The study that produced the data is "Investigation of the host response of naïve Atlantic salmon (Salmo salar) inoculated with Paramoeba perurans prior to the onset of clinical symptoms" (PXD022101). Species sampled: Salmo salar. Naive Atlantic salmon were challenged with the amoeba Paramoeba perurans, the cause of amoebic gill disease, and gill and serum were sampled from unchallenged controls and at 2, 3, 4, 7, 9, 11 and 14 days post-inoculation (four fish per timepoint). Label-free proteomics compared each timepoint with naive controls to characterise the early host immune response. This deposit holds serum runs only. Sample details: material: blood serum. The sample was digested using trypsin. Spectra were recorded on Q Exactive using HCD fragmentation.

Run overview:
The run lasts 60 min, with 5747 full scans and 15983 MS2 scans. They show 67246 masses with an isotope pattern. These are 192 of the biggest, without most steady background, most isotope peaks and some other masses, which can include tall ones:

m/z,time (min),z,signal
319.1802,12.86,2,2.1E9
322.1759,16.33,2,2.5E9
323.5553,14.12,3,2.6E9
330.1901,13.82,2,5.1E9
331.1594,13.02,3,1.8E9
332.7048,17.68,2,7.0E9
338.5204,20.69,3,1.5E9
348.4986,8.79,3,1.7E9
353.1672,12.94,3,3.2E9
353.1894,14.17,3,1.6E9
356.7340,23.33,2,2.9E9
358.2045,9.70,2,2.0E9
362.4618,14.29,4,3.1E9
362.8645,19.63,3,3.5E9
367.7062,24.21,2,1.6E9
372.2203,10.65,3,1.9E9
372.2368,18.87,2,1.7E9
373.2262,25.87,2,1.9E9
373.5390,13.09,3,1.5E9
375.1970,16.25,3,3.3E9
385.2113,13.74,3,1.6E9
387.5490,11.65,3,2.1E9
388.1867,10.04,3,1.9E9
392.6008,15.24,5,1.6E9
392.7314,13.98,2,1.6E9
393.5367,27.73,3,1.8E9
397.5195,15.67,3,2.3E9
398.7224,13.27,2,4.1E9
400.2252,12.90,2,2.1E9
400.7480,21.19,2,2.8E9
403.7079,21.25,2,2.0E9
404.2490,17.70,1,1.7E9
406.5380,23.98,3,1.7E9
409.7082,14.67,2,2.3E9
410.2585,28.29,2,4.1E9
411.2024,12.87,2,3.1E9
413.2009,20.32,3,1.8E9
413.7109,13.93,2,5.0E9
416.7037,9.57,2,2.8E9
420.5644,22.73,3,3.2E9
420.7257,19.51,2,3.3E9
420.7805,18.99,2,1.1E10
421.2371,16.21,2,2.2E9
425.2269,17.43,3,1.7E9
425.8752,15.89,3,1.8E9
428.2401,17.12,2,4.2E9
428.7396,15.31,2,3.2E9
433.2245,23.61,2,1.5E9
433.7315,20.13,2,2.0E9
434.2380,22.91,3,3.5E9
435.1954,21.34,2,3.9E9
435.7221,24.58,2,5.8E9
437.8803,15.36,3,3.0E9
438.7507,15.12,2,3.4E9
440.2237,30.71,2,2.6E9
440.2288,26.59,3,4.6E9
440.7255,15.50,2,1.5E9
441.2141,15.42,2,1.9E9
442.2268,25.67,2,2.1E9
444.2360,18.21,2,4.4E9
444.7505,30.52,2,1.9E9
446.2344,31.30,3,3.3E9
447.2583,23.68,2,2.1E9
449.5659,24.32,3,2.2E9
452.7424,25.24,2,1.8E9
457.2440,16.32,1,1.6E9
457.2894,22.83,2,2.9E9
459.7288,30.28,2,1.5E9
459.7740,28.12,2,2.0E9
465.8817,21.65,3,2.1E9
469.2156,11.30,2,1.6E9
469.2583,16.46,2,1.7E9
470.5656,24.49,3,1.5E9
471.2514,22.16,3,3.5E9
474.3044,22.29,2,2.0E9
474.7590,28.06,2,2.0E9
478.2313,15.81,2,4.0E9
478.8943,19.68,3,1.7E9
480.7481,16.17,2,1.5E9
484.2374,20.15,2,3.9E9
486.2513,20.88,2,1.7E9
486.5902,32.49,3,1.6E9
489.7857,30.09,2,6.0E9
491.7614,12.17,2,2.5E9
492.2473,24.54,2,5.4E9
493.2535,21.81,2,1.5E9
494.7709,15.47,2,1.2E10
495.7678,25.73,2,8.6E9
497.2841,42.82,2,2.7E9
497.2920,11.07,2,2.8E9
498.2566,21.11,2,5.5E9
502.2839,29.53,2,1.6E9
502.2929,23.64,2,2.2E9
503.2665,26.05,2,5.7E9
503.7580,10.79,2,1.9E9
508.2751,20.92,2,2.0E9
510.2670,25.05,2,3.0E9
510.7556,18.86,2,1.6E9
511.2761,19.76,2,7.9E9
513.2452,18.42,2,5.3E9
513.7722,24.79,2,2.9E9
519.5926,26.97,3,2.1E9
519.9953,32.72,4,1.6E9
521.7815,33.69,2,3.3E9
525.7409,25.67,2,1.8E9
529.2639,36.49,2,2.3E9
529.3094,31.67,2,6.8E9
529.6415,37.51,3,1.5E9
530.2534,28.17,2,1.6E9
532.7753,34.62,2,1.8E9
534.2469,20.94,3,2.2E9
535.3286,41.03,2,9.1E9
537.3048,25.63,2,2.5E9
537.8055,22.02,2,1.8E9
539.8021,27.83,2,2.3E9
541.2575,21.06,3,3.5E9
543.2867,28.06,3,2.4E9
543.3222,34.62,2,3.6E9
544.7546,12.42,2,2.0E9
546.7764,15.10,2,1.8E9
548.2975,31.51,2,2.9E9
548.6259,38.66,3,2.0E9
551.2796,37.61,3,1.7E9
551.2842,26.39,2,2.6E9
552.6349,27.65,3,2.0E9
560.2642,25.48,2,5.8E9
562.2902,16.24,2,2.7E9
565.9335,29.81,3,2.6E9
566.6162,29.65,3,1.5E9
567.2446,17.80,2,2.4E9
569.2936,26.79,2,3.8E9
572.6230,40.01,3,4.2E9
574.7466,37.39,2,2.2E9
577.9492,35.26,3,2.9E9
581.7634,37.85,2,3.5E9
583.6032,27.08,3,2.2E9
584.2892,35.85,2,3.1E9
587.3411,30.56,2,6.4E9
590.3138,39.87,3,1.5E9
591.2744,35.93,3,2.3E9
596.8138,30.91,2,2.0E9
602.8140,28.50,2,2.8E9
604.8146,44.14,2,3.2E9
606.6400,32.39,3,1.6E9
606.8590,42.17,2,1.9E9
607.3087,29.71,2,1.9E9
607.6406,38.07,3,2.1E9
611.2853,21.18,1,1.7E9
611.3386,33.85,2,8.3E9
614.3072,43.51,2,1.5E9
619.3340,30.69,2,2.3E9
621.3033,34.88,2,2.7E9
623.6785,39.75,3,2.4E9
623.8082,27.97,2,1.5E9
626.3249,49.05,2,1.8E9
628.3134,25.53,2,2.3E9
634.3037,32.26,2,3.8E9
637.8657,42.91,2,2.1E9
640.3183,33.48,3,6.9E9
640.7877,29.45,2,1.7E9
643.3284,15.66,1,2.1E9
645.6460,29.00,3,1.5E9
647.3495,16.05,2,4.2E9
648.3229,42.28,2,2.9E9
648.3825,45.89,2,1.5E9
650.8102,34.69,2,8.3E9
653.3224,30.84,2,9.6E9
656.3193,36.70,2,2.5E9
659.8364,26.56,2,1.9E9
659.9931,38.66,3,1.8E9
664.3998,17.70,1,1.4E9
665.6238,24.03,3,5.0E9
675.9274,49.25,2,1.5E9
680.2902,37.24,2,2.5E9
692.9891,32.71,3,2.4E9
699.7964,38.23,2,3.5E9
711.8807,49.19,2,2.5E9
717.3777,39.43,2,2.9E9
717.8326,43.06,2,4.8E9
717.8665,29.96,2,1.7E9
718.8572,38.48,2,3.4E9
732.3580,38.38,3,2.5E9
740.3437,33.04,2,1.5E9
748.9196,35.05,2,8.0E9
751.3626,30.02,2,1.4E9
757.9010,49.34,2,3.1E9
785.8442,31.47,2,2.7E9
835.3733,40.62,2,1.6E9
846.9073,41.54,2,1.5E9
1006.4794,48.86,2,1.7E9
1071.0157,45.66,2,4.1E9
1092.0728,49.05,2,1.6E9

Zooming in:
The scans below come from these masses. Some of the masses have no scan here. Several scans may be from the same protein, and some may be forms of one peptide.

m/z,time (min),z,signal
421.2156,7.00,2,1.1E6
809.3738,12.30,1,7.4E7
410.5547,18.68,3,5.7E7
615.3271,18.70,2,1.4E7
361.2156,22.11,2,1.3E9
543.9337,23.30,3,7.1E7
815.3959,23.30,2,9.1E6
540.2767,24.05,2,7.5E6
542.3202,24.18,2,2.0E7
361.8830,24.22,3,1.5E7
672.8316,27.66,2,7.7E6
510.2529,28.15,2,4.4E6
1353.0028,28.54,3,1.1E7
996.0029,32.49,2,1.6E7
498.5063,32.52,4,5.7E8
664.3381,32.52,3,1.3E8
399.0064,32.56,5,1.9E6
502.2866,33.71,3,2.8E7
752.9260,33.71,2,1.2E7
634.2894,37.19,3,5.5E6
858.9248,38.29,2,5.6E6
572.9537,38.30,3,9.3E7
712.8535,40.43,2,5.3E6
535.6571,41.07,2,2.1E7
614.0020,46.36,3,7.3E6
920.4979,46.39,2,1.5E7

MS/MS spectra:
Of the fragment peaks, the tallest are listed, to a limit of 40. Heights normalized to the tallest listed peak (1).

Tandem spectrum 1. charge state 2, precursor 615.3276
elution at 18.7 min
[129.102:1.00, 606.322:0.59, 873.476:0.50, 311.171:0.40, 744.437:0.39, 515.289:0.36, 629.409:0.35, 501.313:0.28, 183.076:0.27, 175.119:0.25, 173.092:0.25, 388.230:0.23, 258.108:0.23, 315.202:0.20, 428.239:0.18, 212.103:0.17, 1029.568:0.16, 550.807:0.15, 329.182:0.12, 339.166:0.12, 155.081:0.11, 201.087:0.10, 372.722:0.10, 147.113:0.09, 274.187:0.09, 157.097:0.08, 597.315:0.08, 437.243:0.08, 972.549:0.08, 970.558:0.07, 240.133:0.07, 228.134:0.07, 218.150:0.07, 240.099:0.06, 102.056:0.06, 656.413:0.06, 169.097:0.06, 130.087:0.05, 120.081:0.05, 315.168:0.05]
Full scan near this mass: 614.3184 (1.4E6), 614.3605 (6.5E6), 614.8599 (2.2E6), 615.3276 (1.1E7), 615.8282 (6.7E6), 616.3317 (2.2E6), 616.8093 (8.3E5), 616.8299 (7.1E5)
Candidates:
1. EAGVEDKINVR (99%)
Source protein: Catechol O-methyltransferase domain-containing protein 1-like (LOC106577229, A0A1S3N5N5)
Fragment assignments: a1 at 102.056, internal-GV-28 at 129.102, internal-GV at 157.097, a2 at 173.092, y1 at 175.119, b2-18 at 183.076, b2 at 201.087, internal-IN at 228.134, b3-18 at 240.099, b3 at 258.108, y2 at 274.187, b4-18 at 339.166, y6^2+ at 372.722, y3 at 388.230, y7-18^2+ at 428.239, y7^2+ at 437.243, y4 at 501.313, y9^2+ at 515.289, y10^2+ at 550.807, p-18^2+ at 606.322, y5 at 629.409, y6 at 744.437, y7 at 873.476, y8 at 972.549, y9 at 1029.568

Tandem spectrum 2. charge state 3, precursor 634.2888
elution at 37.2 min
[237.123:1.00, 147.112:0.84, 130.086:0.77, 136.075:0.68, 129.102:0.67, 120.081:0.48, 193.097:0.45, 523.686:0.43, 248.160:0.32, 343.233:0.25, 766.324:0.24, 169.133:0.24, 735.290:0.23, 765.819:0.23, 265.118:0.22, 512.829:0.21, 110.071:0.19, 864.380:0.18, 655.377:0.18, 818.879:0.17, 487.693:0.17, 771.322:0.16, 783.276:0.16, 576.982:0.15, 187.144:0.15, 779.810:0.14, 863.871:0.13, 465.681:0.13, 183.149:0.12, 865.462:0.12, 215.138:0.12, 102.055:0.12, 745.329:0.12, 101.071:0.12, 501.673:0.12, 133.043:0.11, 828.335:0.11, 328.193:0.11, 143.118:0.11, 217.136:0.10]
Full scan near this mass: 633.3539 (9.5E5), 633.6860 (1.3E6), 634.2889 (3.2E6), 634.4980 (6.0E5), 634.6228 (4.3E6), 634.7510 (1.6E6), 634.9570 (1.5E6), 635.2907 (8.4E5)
Candidates:
1. TYFSHWADLSPGSAPVK plus a calcium ion in place of two protons (+37.947 Da), site not determined (40%)
2. none of these (60%)
Source protein: Hemoglobin subunit alpha (hba, P11251) (or a close relative), if the peptide is right
Fragment assignments: Imm-H at 110.071, Imm-F at 120.081, y1-18 at 129.102, y1-17 at 130.086, Imm-Y at 136.075, y1 at 147.112, a2 at 237.123, b2 at 265.118, y7^2+ at 328.193, y3 at 343.233, b8^2+ at 523.686, y7 at 655.377, b13-18^2+ at 735.290, y14^2+ at 745.329, b14^2+ at 779.810, y15^2+ at 818.879, b15^2+ at 828.335

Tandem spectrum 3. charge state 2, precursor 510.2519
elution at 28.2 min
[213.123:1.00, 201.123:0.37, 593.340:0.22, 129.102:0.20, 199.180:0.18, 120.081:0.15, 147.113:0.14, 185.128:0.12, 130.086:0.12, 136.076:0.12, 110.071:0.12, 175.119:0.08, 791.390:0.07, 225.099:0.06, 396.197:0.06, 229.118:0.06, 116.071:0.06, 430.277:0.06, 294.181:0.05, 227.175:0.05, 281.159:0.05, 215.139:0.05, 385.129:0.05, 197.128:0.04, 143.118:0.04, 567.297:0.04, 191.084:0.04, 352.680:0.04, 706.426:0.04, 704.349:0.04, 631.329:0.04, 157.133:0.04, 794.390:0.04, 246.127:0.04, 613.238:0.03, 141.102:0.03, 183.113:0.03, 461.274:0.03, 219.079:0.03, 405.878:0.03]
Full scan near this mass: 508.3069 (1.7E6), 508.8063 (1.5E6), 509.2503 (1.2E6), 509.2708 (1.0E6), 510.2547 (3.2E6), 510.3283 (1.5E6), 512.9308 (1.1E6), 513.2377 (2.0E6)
Candidates:
1. DLSHC[Carbamidomethyl]LFK (99%)
Source protein: Galectin-3-binding protein A (LOC106613533, A0A1S3T456)
Fragment assignments: Imm-H at 110.071, Imm-F at 120.081, y1-18 at 129.102, y1-17 at 130.086, y1 at 147.113, a2 at 201.123, b2 at 229.118, y2 at 294.181, y5^2+ at 352.680, internal-SHC[Carbamidomethyl] at 385.129, y6^2+ at 396.197, y4 at 567.297, b5 at 613.238, y5 at 704.349, y6 at 791.390

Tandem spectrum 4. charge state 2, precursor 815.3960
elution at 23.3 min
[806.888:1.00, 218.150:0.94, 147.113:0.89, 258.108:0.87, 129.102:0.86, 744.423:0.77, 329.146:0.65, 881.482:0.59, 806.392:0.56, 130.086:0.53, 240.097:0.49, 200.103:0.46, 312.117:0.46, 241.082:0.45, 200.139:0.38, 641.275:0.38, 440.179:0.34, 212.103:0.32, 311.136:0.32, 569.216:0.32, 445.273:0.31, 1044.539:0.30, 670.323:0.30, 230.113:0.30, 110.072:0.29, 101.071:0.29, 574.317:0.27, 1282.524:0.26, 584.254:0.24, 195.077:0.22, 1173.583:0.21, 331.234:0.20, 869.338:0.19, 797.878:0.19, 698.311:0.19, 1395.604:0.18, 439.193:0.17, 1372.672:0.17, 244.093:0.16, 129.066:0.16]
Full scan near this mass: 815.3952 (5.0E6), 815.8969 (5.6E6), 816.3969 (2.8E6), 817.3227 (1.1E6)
Candidates:
1. QEAQEYHGIENLAK (99%)
Source protein: Complement component C8 beta chain (c8b, A0A1S3R506)
Fragment assignments: a1 at 101.071, Imm-H at 110.072, y1-18 at 129.102, y1-17 at 130.086, y1 at 147.113, internal-AQ at 200.103, y2-18 at 200.139, y2 at 218.150, a2 at 230.113, b2-18 at 240.097, b2-17 at 241.082, internal-EN at 244.093, b2 at 258.108, b3-18 at 311.136, b3-17 at 312.117, b3 at 329.146, y3 at 331.234, b4-18 at 439.193, b4-17 at 440.179, y4 at 445.273, b5-17 at 569.216, y5 at 574.317, b10-18^2+ at 584.254, b11-18^2+ at 641.275, b12-17^2+ at 698.311, y7 at 744.423, p-18^2+ at 806.392, p-17^2+ at 806.888, b7-17 at 869.338, y8 at 881.482, y9 at 1044.539, y10 at 1173.583, b11-17 at 1282.524, y12 at 1372.672, b12-17 at 1395.604

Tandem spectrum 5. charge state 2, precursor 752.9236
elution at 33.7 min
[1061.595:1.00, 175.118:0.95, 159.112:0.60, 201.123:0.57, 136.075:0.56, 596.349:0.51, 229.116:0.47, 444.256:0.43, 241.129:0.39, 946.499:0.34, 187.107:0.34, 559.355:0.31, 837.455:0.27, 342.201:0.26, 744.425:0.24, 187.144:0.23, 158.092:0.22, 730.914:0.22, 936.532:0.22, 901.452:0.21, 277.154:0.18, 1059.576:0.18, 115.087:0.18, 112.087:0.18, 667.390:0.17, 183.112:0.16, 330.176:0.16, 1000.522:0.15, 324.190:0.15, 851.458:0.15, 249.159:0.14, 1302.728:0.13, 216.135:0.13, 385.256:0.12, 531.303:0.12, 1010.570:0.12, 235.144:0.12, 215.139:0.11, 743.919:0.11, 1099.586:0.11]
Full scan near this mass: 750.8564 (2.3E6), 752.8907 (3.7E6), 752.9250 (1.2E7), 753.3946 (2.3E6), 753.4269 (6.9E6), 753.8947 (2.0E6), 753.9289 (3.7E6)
Candidates:
1. SVTRPLYELVTAR (99%)
Source protein: Complement component C8 beta chain (c8b, A0A1S3R506)
Fragment assignments: Imm-R-17 at 112.087, Imm-Y at 136.075, y1-17 at 158.092, a2 at 159.112, y1 at 175.118, internal-VT-18 at 183.112, b2 at 187.107, internal-VT at 201.123, internal-LY-28 at 249.159, internal-LY at 277.154, internal-ELV-18 at 324.190, y3-17 at 330.176, internal-ELV at 342.201, b4 at 444.256, y9^2+ at 531.303, y5 at 559.355, p-18^2+ at 743.919, y7 at 851.458, b8 at 946.499, b9 at 1059.576, y9 at 1061.595

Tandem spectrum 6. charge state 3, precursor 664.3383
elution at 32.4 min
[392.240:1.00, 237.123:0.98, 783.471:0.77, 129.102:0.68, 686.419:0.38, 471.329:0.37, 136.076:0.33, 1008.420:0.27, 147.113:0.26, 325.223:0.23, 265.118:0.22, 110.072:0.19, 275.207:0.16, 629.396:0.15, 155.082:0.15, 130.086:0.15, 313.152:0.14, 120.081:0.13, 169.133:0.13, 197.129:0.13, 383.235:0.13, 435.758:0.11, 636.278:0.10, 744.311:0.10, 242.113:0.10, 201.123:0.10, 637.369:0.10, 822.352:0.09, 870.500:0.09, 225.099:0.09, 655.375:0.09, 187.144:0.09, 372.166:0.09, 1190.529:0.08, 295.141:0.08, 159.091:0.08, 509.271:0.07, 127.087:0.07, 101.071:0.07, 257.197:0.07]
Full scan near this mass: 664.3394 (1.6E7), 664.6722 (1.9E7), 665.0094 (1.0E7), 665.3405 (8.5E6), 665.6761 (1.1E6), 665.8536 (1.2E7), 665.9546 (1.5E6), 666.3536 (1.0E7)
Candidates:
1. TYFSHWADLSPGSAPVKK (99%)
Source protein: Hemoglobin subunit alpha (hba, P11251) (or a close relative)
Fragment assignments: Imm-H at 110.072, Imm-F at 120.081, internal-PG-28 at 127.087, y1-18 at 129.102, y1-17 at 130.086, Imm-Y at 136.076, y1 at 147.113, internal-PG at 155.082, Imm-W at 159.091, internal-PV-28 at 169.133, internal-PV at 197.129, internal-LS at 201.123, internal-SH at 225.099, a2 at 237.123, internal-SPG at 242.113, y2-18 at 257.197, b2 at 265.118, y2 at 275.207, internal-PGSA at 313.152, internal-PVK at 325.223, internal-FSH at 372.166, y8-18^2+ at 383.235, y8^2+ at 392.240, y9^2+ at 435.758, y4 at 471.329, internal-PGSAPV at 509.271, y6 at 629.396, b5 at 636.278, y7 at 686.419, y8 at 783.471, b6 at 822.352, y9 at 870.500, b8 at 1008.420, b10-18 at 1190.529

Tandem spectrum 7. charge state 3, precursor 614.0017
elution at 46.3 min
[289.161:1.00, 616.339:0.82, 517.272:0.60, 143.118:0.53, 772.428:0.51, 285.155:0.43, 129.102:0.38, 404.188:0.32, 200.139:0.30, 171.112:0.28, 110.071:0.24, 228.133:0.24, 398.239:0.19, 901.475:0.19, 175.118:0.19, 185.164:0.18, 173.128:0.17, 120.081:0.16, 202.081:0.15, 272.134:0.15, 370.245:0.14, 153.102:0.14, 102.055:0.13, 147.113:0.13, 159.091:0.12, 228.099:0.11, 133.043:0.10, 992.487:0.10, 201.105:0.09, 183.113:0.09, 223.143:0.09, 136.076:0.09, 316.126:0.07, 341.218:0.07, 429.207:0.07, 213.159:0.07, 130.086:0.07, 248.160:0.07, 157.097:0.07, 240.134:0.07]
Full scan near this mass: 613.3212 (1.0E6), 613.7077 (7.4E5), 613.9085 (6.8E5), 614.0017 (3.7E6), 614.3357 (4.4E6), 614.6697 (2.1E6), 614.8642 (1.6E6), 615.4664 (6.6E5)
Candidates:
1. GINILNSNLEGVVIDNR (99%)
Source protein: Complement component C8 beta chain (c8b, A0A1S3R506)
Fragment assignments: Imm-E at 102.055, internal-GV-28 at 129.102, a2 at 143.118, b2-18 at 153.102, internal-GV at 157.097, b2 at 171.112, y1 at 175.118, internal-VI-28 at 185.164, internal-IN-28 at 200.139, internal-NS at 202.081, internal-VI at 213.159, internal-IN at 228.133, y2-17 at 272.134, b3 at 285.155, y2 at 289.161, internal-NSN at 316.126, internal-INI at 341.218, a4 at 370.245, b4 at 398.239, y3 at 404.188, internal-LNSN at 429.207, y4 at 517.272, y5 at 616.339, y7 at 772.428, y8 at 901.475

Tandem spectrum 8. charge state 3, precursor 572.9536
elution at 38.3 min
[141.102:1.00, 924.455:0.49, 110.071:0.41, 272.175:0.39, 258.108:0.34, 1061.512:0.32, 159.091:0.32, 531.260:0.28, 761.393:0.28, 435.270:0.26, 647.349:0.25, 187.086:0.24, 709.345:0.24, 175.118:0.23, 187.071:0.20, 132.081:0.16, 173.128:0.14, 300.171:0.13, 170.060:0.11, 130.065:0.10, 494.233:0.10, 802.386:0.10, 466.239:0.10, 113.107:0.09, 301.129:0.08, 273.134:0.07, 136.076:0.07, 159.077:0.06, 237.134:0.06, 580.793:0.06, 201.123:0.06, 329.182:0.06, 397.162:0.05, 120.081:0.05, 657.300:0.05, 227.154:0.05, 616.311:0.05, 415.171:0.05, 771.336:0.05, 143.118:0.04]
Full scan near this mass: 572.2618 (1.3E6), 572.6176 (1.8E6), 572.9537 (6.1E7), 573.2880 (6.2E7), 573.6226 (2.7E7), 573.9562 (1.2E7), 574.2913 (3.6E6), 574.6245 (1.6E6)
Candidates:
1. LWGEAVHYNPDFIR (99%)
Source protein: Complement component C8 beta chain (c8b, A0A1S3R506)
Fragment assignments: Imm-H at 110.071, Imm-F at 120.081, Imm-Y at 136.076, internal-GE-28 at 159.077, Imm-W at 159.091, y1 at 175.118, internal-GE at 187.071, internal-VH at 237.134, internal-GEA at 258.108, a2 at 272.175, internal-HY-28 at 273.134, b2 at 300.171, internal-HY at 301.129, internal-HYN at 415.171, y3 at 435.270, y8^2+ at 531.260, y9^2+ at 580.793, y10^2+ at 616.311, y5 at 647.349, y12^2+ at 709.345, y6 at 761.393, y13^2+ at 802.386, y7 at 924.455, y8 at 1061.512

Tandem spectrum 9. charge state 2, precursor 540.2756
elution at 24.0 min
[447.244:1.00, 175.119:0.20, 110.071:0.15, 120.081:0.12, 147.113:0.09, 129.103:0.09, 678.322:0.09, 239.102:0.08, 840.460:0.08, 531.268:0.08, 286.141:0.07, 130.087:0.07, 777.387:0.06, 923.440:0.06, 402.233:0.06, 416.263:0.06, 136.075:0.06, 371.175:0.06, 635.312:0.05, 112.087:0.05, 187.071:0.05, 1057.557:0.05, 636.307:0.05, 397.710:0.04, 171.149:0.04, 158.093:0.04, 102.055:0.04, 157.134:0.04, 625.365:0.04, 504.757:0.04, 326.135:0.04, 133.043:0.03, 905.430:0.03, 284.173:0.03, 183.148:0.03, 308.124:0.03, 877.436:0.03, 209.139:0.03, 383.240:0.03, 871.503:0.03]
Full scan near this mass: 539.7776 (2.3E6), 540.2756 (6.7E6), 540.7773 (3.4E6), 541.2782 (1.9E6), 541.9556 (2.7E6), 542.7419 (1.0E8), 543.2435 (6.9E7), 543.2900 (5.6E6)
Candidates:
1. ADVVGAEALGR with a sodium ion in place of a proton (+21.982 Da); the site is not settled (90%)
Source protein: Hemoglobin subunit alpha (hba, P11251) (or a close relative)
Fragment assignments: Imm-R-17 at 112.087, y1-17 at 158.093, y1 at 175.119, b2 at 187.071, b3 at 286.141, y8^2+ at 397.710, y4 at 416.263, y9^2+ at 447.244, y10^2+ at 504.757, p-18^2+ at 531.268, y7-17 at 678.322, y8-17 at 777.387, a10 at 877.436, b10 at 905.430

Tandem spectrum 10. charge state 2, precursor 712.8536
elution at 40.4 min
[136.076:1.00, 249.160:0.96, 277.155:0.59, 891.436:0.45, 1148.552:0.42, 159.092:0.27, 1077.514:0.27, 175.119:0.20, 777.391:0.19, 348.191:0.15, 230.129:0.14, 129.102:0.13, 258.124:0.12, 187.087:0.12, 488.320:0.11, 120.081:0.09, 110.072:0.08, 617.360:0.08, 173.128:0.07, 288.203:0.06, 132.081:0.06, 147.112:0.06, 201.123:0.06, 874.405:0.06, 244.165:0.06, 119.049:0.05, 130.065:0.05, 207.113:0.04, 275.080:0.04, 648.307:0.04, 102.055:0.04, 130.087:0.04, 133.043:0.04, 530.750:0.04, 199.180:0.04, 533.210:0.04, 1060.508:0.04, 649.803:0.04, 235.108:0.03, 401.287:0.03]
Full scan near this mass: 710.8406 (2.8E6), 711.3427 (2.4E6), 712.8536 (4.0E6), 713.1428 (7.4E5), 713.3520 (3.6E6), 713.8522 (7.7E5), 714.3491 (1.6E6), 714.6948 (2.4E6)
Candidates:
1. YLAWNC[Carbamidomethyl]ESLIR (99%)
Source protein: Galectin-3-binding protein A (LOC106613533, A0A1S3T456)
Fragment assignments: Imm-E at 102.055, Imm-C(cam) at 133.043, Imm-Y at 136.076, Imm-W at 159.092, internal-SL-28 at 173.128, y1 at 175.119, internal-SL at 201.123, internal-AW-28 at 230.129, a2 at 249.160, internal-AW at 258.124, internal-NC[Carbamidomethyl] at 275.080, b2 at 277.155, y2 at 288.203, b3 at 348.191, y3 at 401.287, y4 at 488.320, y8-17^2+ at 530.750, y5 at 617.360, b5 at 648.307, y6 at 777.391, y7-17 at 874.405, y7 at 891.436, y8 at 1077.514, y9 at 1148.552

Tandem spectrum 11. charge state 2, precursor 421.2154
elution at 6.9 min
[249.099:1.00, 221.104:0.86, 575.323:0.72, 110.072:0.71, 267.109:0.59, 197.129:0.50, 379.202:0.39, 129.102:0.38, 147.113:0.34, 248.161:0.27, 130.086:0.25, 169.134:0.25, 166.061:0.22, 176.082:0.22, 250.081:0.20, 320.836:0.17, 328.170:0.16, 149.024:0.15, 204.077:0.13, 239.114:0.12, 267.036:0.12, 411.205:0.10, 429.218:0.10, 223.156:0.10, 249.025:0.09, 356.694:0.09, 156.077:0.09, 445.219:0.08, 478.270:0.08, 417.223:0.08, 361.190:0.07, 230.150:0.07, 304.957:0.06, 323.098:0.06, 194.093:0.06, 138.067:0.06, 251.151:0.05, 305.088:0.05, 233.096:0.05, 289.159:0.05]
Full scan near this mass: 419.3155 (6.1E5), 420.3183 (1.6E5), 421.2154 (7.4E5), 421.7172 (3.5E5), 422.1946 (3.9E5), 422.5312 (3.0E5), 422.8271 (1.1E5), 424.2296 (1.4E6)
Candidates:
1. EHPVMTK (99%)
Source protein: Catechol O-methyltransferase domain-containing protein 1-like (LOC106577229, A0A1S3N5N5)
Fragment assignments: Imm-H at 110.072, y1-18 at 129.102, y1-17 at 130.086, y1 at 147.113, internal-PV-28 at 169.134, internal-PV at 197.129, y2-18 at 230.150, internal-MT at 233.096, a2 at 239.114, y2 at 248.161, b2-18 at 249.099, b2 at 267.109, internal-PVM at 328.170, y6^2+ at 356.694, y3-18 at 361.190, y3 at 379.202, internal-PVMT at 429.218, b4-18 at 445.219, y4 at 478.270, y5 at 575.323

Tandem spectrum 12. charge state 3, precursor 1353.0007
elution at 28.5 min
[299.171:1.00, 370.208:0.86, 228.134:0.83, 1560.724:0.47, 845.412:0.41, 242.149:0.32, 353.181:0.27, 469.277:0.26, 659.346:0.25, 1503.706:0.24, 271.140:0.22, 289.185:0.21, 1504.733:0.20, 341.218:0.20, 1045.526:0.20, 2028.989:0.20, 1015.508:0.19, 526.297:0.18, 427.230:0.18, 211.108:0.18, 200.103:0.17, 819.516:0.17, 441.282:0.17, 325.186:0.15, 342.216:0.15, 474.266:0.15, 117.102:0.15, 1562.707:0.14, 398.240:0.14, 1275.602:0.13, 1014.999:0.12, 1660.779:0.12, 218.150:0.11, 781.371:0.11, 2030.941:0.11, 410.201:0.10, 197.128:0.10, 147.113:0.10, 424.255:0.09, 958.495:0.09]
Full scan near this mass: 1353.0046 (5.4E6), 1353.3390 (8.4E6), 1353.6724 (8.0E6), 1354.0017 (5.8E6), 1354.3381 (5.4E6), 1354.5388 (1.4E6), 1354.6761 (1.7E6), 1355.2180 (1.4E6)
Candidates: not identified

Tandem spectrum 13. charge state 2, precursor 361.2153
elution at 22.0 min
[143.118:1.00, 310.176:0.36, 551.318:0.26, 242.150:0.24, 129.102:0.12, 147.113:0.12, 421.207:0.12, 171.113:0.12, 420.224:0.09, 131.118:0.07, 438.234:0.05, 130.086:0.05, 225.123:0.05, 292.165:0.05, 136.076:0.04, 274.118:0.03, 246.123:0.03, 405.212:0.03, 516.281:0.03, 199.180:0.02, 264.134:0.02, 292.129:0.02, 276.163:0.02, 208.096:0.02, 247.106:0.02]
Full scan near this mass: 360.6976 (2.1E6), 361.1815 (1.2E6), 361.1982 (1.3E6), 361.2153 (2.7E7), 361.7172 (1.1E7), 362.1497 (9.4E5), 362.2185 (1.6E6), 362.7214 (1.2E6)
Candidates:
1. GIAGLYK (45%)
2. none of these (55%)
Source protein: Mitochondrial glutamate carrier 1 (LOC106590745, A0ABM3CDJ9), if the peptide is right
Fragment assignments: y1-18 at 129.102, y1-17 at 130.086, Imm-Y at 136.076, a2 at 143.118, y1 at 147.113, b2 at 171.113, b3 at 242.150, y5^2+ at 276.163, y2-18 at 292.165, y2 at 310.176, internal-AGLY at 405.212, y5 at 551.318

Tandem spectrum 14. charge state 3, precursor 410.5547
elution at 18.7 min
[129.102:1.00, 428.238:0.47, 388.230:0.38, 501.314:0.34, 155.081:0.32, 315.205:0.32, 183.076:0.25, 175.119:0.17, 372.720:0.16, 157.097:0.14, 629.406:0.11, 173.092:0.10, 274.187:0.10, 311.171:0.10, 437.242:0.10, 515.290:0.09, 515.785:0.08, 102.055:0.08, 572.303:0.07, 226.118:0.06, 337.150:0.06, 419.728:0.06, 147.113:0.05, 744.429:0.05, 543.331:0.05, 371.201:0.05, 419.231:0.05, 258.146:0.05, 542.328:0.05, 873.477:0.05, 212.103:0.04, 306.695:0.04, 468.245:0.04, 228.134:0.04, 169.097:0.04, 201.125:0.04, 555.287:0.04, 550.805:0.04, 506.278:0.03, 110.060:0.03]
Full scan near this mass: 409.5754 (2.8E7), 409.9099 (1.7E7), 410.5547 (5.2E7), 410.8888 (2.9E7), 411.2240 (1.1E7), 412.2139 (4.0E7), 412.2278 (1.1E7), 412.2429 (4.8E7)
The same neutral mass as scan 1, in a different charge state and at about the same time. The peaks in common include scan 1's y4, y5, y6, y6^2+, y7, y7^2+, y9^2+ and y10^2+.
Candidates:
1. EAGVEDKINVR (99%)
Source protein: Catechol O-methyltransferase domain-containing protein 1-like (LOC106577229, A0A1S3N5N5)
Fragment assignments: a1 at 102.055, internal-GV-28 at 129.102, internal-GV at 157.097, a2 at 173.092, y1 at 175.119, b2-18 at 183.076, internal-IN at 228.134, y2 at 274.187, y5-17^2+ at 306.695, y5^2+ at 315.205, y3-17 at 371.201, y6^2+ at 372.720, y3 at 388.230, y7-18^2+ at 428.238, y7^2+ at 437.242, y4 at 501.314, y9-18^2+ at 506.278, y9^2+ at 515.290, y10^2+ at 550.805, y5 at 629.406, y6 at 744.429, y7 at 873.477

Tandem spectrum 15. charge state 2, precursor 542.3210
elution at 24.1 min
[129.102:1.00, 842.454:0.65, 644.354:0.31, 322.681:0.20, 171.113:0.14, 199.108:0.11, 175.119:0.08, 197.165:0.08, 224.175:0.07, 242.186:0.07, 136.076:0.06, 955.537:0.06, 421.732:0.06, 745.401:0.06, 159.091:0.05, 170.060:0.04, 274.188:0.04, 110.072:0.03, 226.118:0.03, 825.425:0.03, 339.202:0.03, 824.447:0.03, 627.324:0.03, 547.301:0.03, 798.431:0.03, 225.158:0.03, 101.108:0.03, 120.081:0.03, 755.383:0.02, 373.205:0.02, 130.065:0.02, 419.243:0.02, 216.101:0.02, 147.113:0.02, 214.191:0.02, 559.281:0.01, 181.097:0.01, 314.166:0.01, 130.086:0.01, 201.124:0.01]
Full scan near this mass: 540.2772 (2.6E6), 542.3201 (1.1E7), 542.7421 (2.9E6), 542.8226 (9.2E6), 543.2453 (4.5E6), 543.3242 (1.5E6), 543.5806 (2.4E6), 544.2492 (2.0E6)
Candidates:
1. KLPTPQLMR (99%)
Source protein: Complement component C8 beta chain (c8b, A0A1S3R506)
Fragment assignments: a1 at 101.108, internal-PT-28 at 171.113, y1 at 175.119, internal-PT-18 at 181.097, internal-PT at 199.108, a2 at 214.191, b2-18 at 224.175, b2-17 at 225.158, internal-PQ at 226.118, b2 at 242.186, y5-17^2+ at 314.166, y5^2+ at 322.681, internal-PQL at 339.202, y6^2+ at 373.205, y3 at 419.243, y7^2+ at 421.732, y4 at 547.301, y5-17 at 627.324, y5 at 644.354, y6 at 745.401, y7-18 at 824.447, y7-17 at 825.425, y7 at 842.454, y8 at 955.537

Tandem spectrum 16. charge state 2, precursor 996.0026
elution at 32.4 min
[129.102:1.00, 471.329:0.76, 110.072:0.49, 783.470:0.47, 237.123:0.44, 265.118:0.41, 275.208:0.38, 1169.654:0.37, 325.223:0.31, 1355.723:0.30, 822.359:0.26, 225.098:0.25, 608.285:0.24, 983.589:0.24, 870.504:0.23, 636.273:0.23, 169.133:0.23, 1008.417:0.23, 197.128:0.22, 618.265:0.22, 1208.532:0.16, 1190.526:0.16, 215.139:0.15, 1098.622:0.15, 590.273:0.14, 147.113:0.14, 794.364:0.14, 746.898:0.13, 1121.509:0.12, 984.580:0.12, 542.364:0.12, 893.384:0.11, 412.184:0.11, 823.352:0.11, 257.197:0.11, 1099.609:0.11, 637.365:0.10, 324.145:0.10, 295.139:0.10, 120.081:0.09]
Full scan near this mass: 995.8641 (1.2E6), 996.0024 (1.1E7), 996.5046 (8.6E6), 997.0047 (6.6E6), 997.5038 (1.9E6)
Same neutral mass as scan 6, in a different charge state and at about the same time. Shared peaks include that scan's b5, b6, b8, y1, y2, y4, y8 and y9.
Candidates:
1. TYFSHWADLSPGSAPVKK (99%)
Source protein: Hemoglobin subunit alpha (hba, P11251) (or a close relative)
Fragment assignments: Imm-H at 110.072, Imm-F at 120.081, y1-18 at 129.102, y1 at 147.113, internal-PV-28 at 169.133, internal-PV at 197.128, internal-SH at 225.098, a2 at 237.123, y2-18 at 257.197, b2 at 265.118, y2 at 275.208, internal-HW at 324.145, internal-PVK at 325.223, b3 at 412.184, y4 at 471.329, y5 at 542.364, a5 at 608.285, b5-18 at 618.265, b5 at 636.273, y14^2+ at 746.898, y8 at 783.470, a6 at 794.364, b6 at 822.359, y9 at 870.504, b7 at 893.384, y10 at 983.589, b8 at 1008.417, y11 at 1098.622, b9 at 1121.509, y12 at 1169.654, b10-18 at 1190.526, b10 at 1208.532, y13 at 1355.723

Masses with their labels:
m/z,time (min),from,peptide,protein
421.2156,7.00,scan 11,EHPVMTK,Catechol O-methyltransferase domain-containing protein 1-like (A0A1S3N5N5)
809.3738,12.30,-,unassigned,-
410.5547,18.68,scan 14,EAGVEDKINVR,Catechol O-methyltransferase domain-containing protein 1-like (A0A1S3N5N5)
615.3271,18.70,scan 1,EAGVEDKINVR,Catechol O-methyltransferase domain-containing protein 1-like (A0A1S3N5N5)
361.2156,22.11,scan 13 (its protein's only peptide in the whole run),GIAGLYK (only a guess),"Mitochondrial glutamate carrier 1 (A0ABM3CDJ9), if the peptide is right (rests on one peptide)"
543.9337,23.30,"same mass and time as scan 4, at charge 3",QEAQEYHGIENLAK,c8b
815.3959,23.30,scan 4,QEAQEYHGIENLAK,c8b
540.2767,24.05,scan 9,ADVVGAEALGR with a sodium ion in place of a proton (+21.982 Da); the site is not settled,hba (or a close relative)
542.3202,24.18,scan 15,KLPTPQLMR,c8b
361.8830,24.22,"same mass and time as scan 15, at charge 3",KLPTPQLMR,c8b
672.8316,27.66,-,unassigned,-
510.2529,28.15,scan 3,DLSHC[Carbamidomethyl]LFK,Galectin-3-binding protein A (A0A1S3T456)
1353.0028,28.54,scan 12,unassigned,-
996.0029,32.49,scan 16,TYFSHWADLSPGSAPVKK,hba (or a close relative)
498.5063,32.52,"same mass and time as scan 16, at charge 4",TYFSHWADLSPGSAPVKK,hba (or a close relative)
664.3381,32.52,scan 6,TYFSHWADLSPGSAPVKK,hba (or a close relative)
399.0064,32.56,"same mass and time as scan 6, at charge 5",TYFSHWADLSPGSAPVKK,hba (or a close relative)
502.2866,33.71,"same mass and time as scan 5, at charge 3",SVTRPLYELVTAR,c8b
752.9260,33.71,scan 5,SVTRPLYELVTAR,c8b
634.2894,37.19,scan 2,TYFSHWADLSPGSAPVK + a calcium ion in place of two protons (+37.947 Da) (site open) (only a guess),"hba (or a close relative), if the peptide is right"
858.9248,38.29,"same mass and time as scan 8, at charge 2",LWGEAVHYNPDFIR,c8b
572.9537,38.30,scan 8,LWGEAVHYNPDFIR,c8b
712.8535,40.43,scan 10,YLAWNC[Carbamidomethyl]ESLIR,Galectin-3-binding protein A (A0A1S3T456)
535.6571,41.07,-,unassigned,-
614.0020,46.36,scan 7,GINILNSNLEGVVIDNR,c8b
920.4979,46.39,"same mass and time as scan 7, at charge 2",GINILNSNLEGVVIDNR,c8b

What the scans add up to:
- Scans 1, 11 and 14: 2 peptides of Catechol O-methyltransferase domain-containing protein 1-like (LOC106577229, A0A1S3N5N5). These scans cover residues 50-56 and 134-144 of its 247 residues.
- Scans 3 and 10: 2 peptides of Galectin-3-binding protein A (LOC106613533, A0A1S3T456). These scans cover residues 102-109 and 292-302 of its 584 residues.
- Scans 4, 5, 7, 8 and 15: 5 peptides of Complement component C8 beta chain (c8b, A0A1S3R506). These scans cover residues 815-845 and 1093-1128 of its 1242 residues.
- Scans 6, 9 and 16: 2 peptides of Hemoglobin subunit alpha (hba, P11251). These scans cover residues 22-32 and 42-59 of its 143 residues. Scan 2 may belong here too.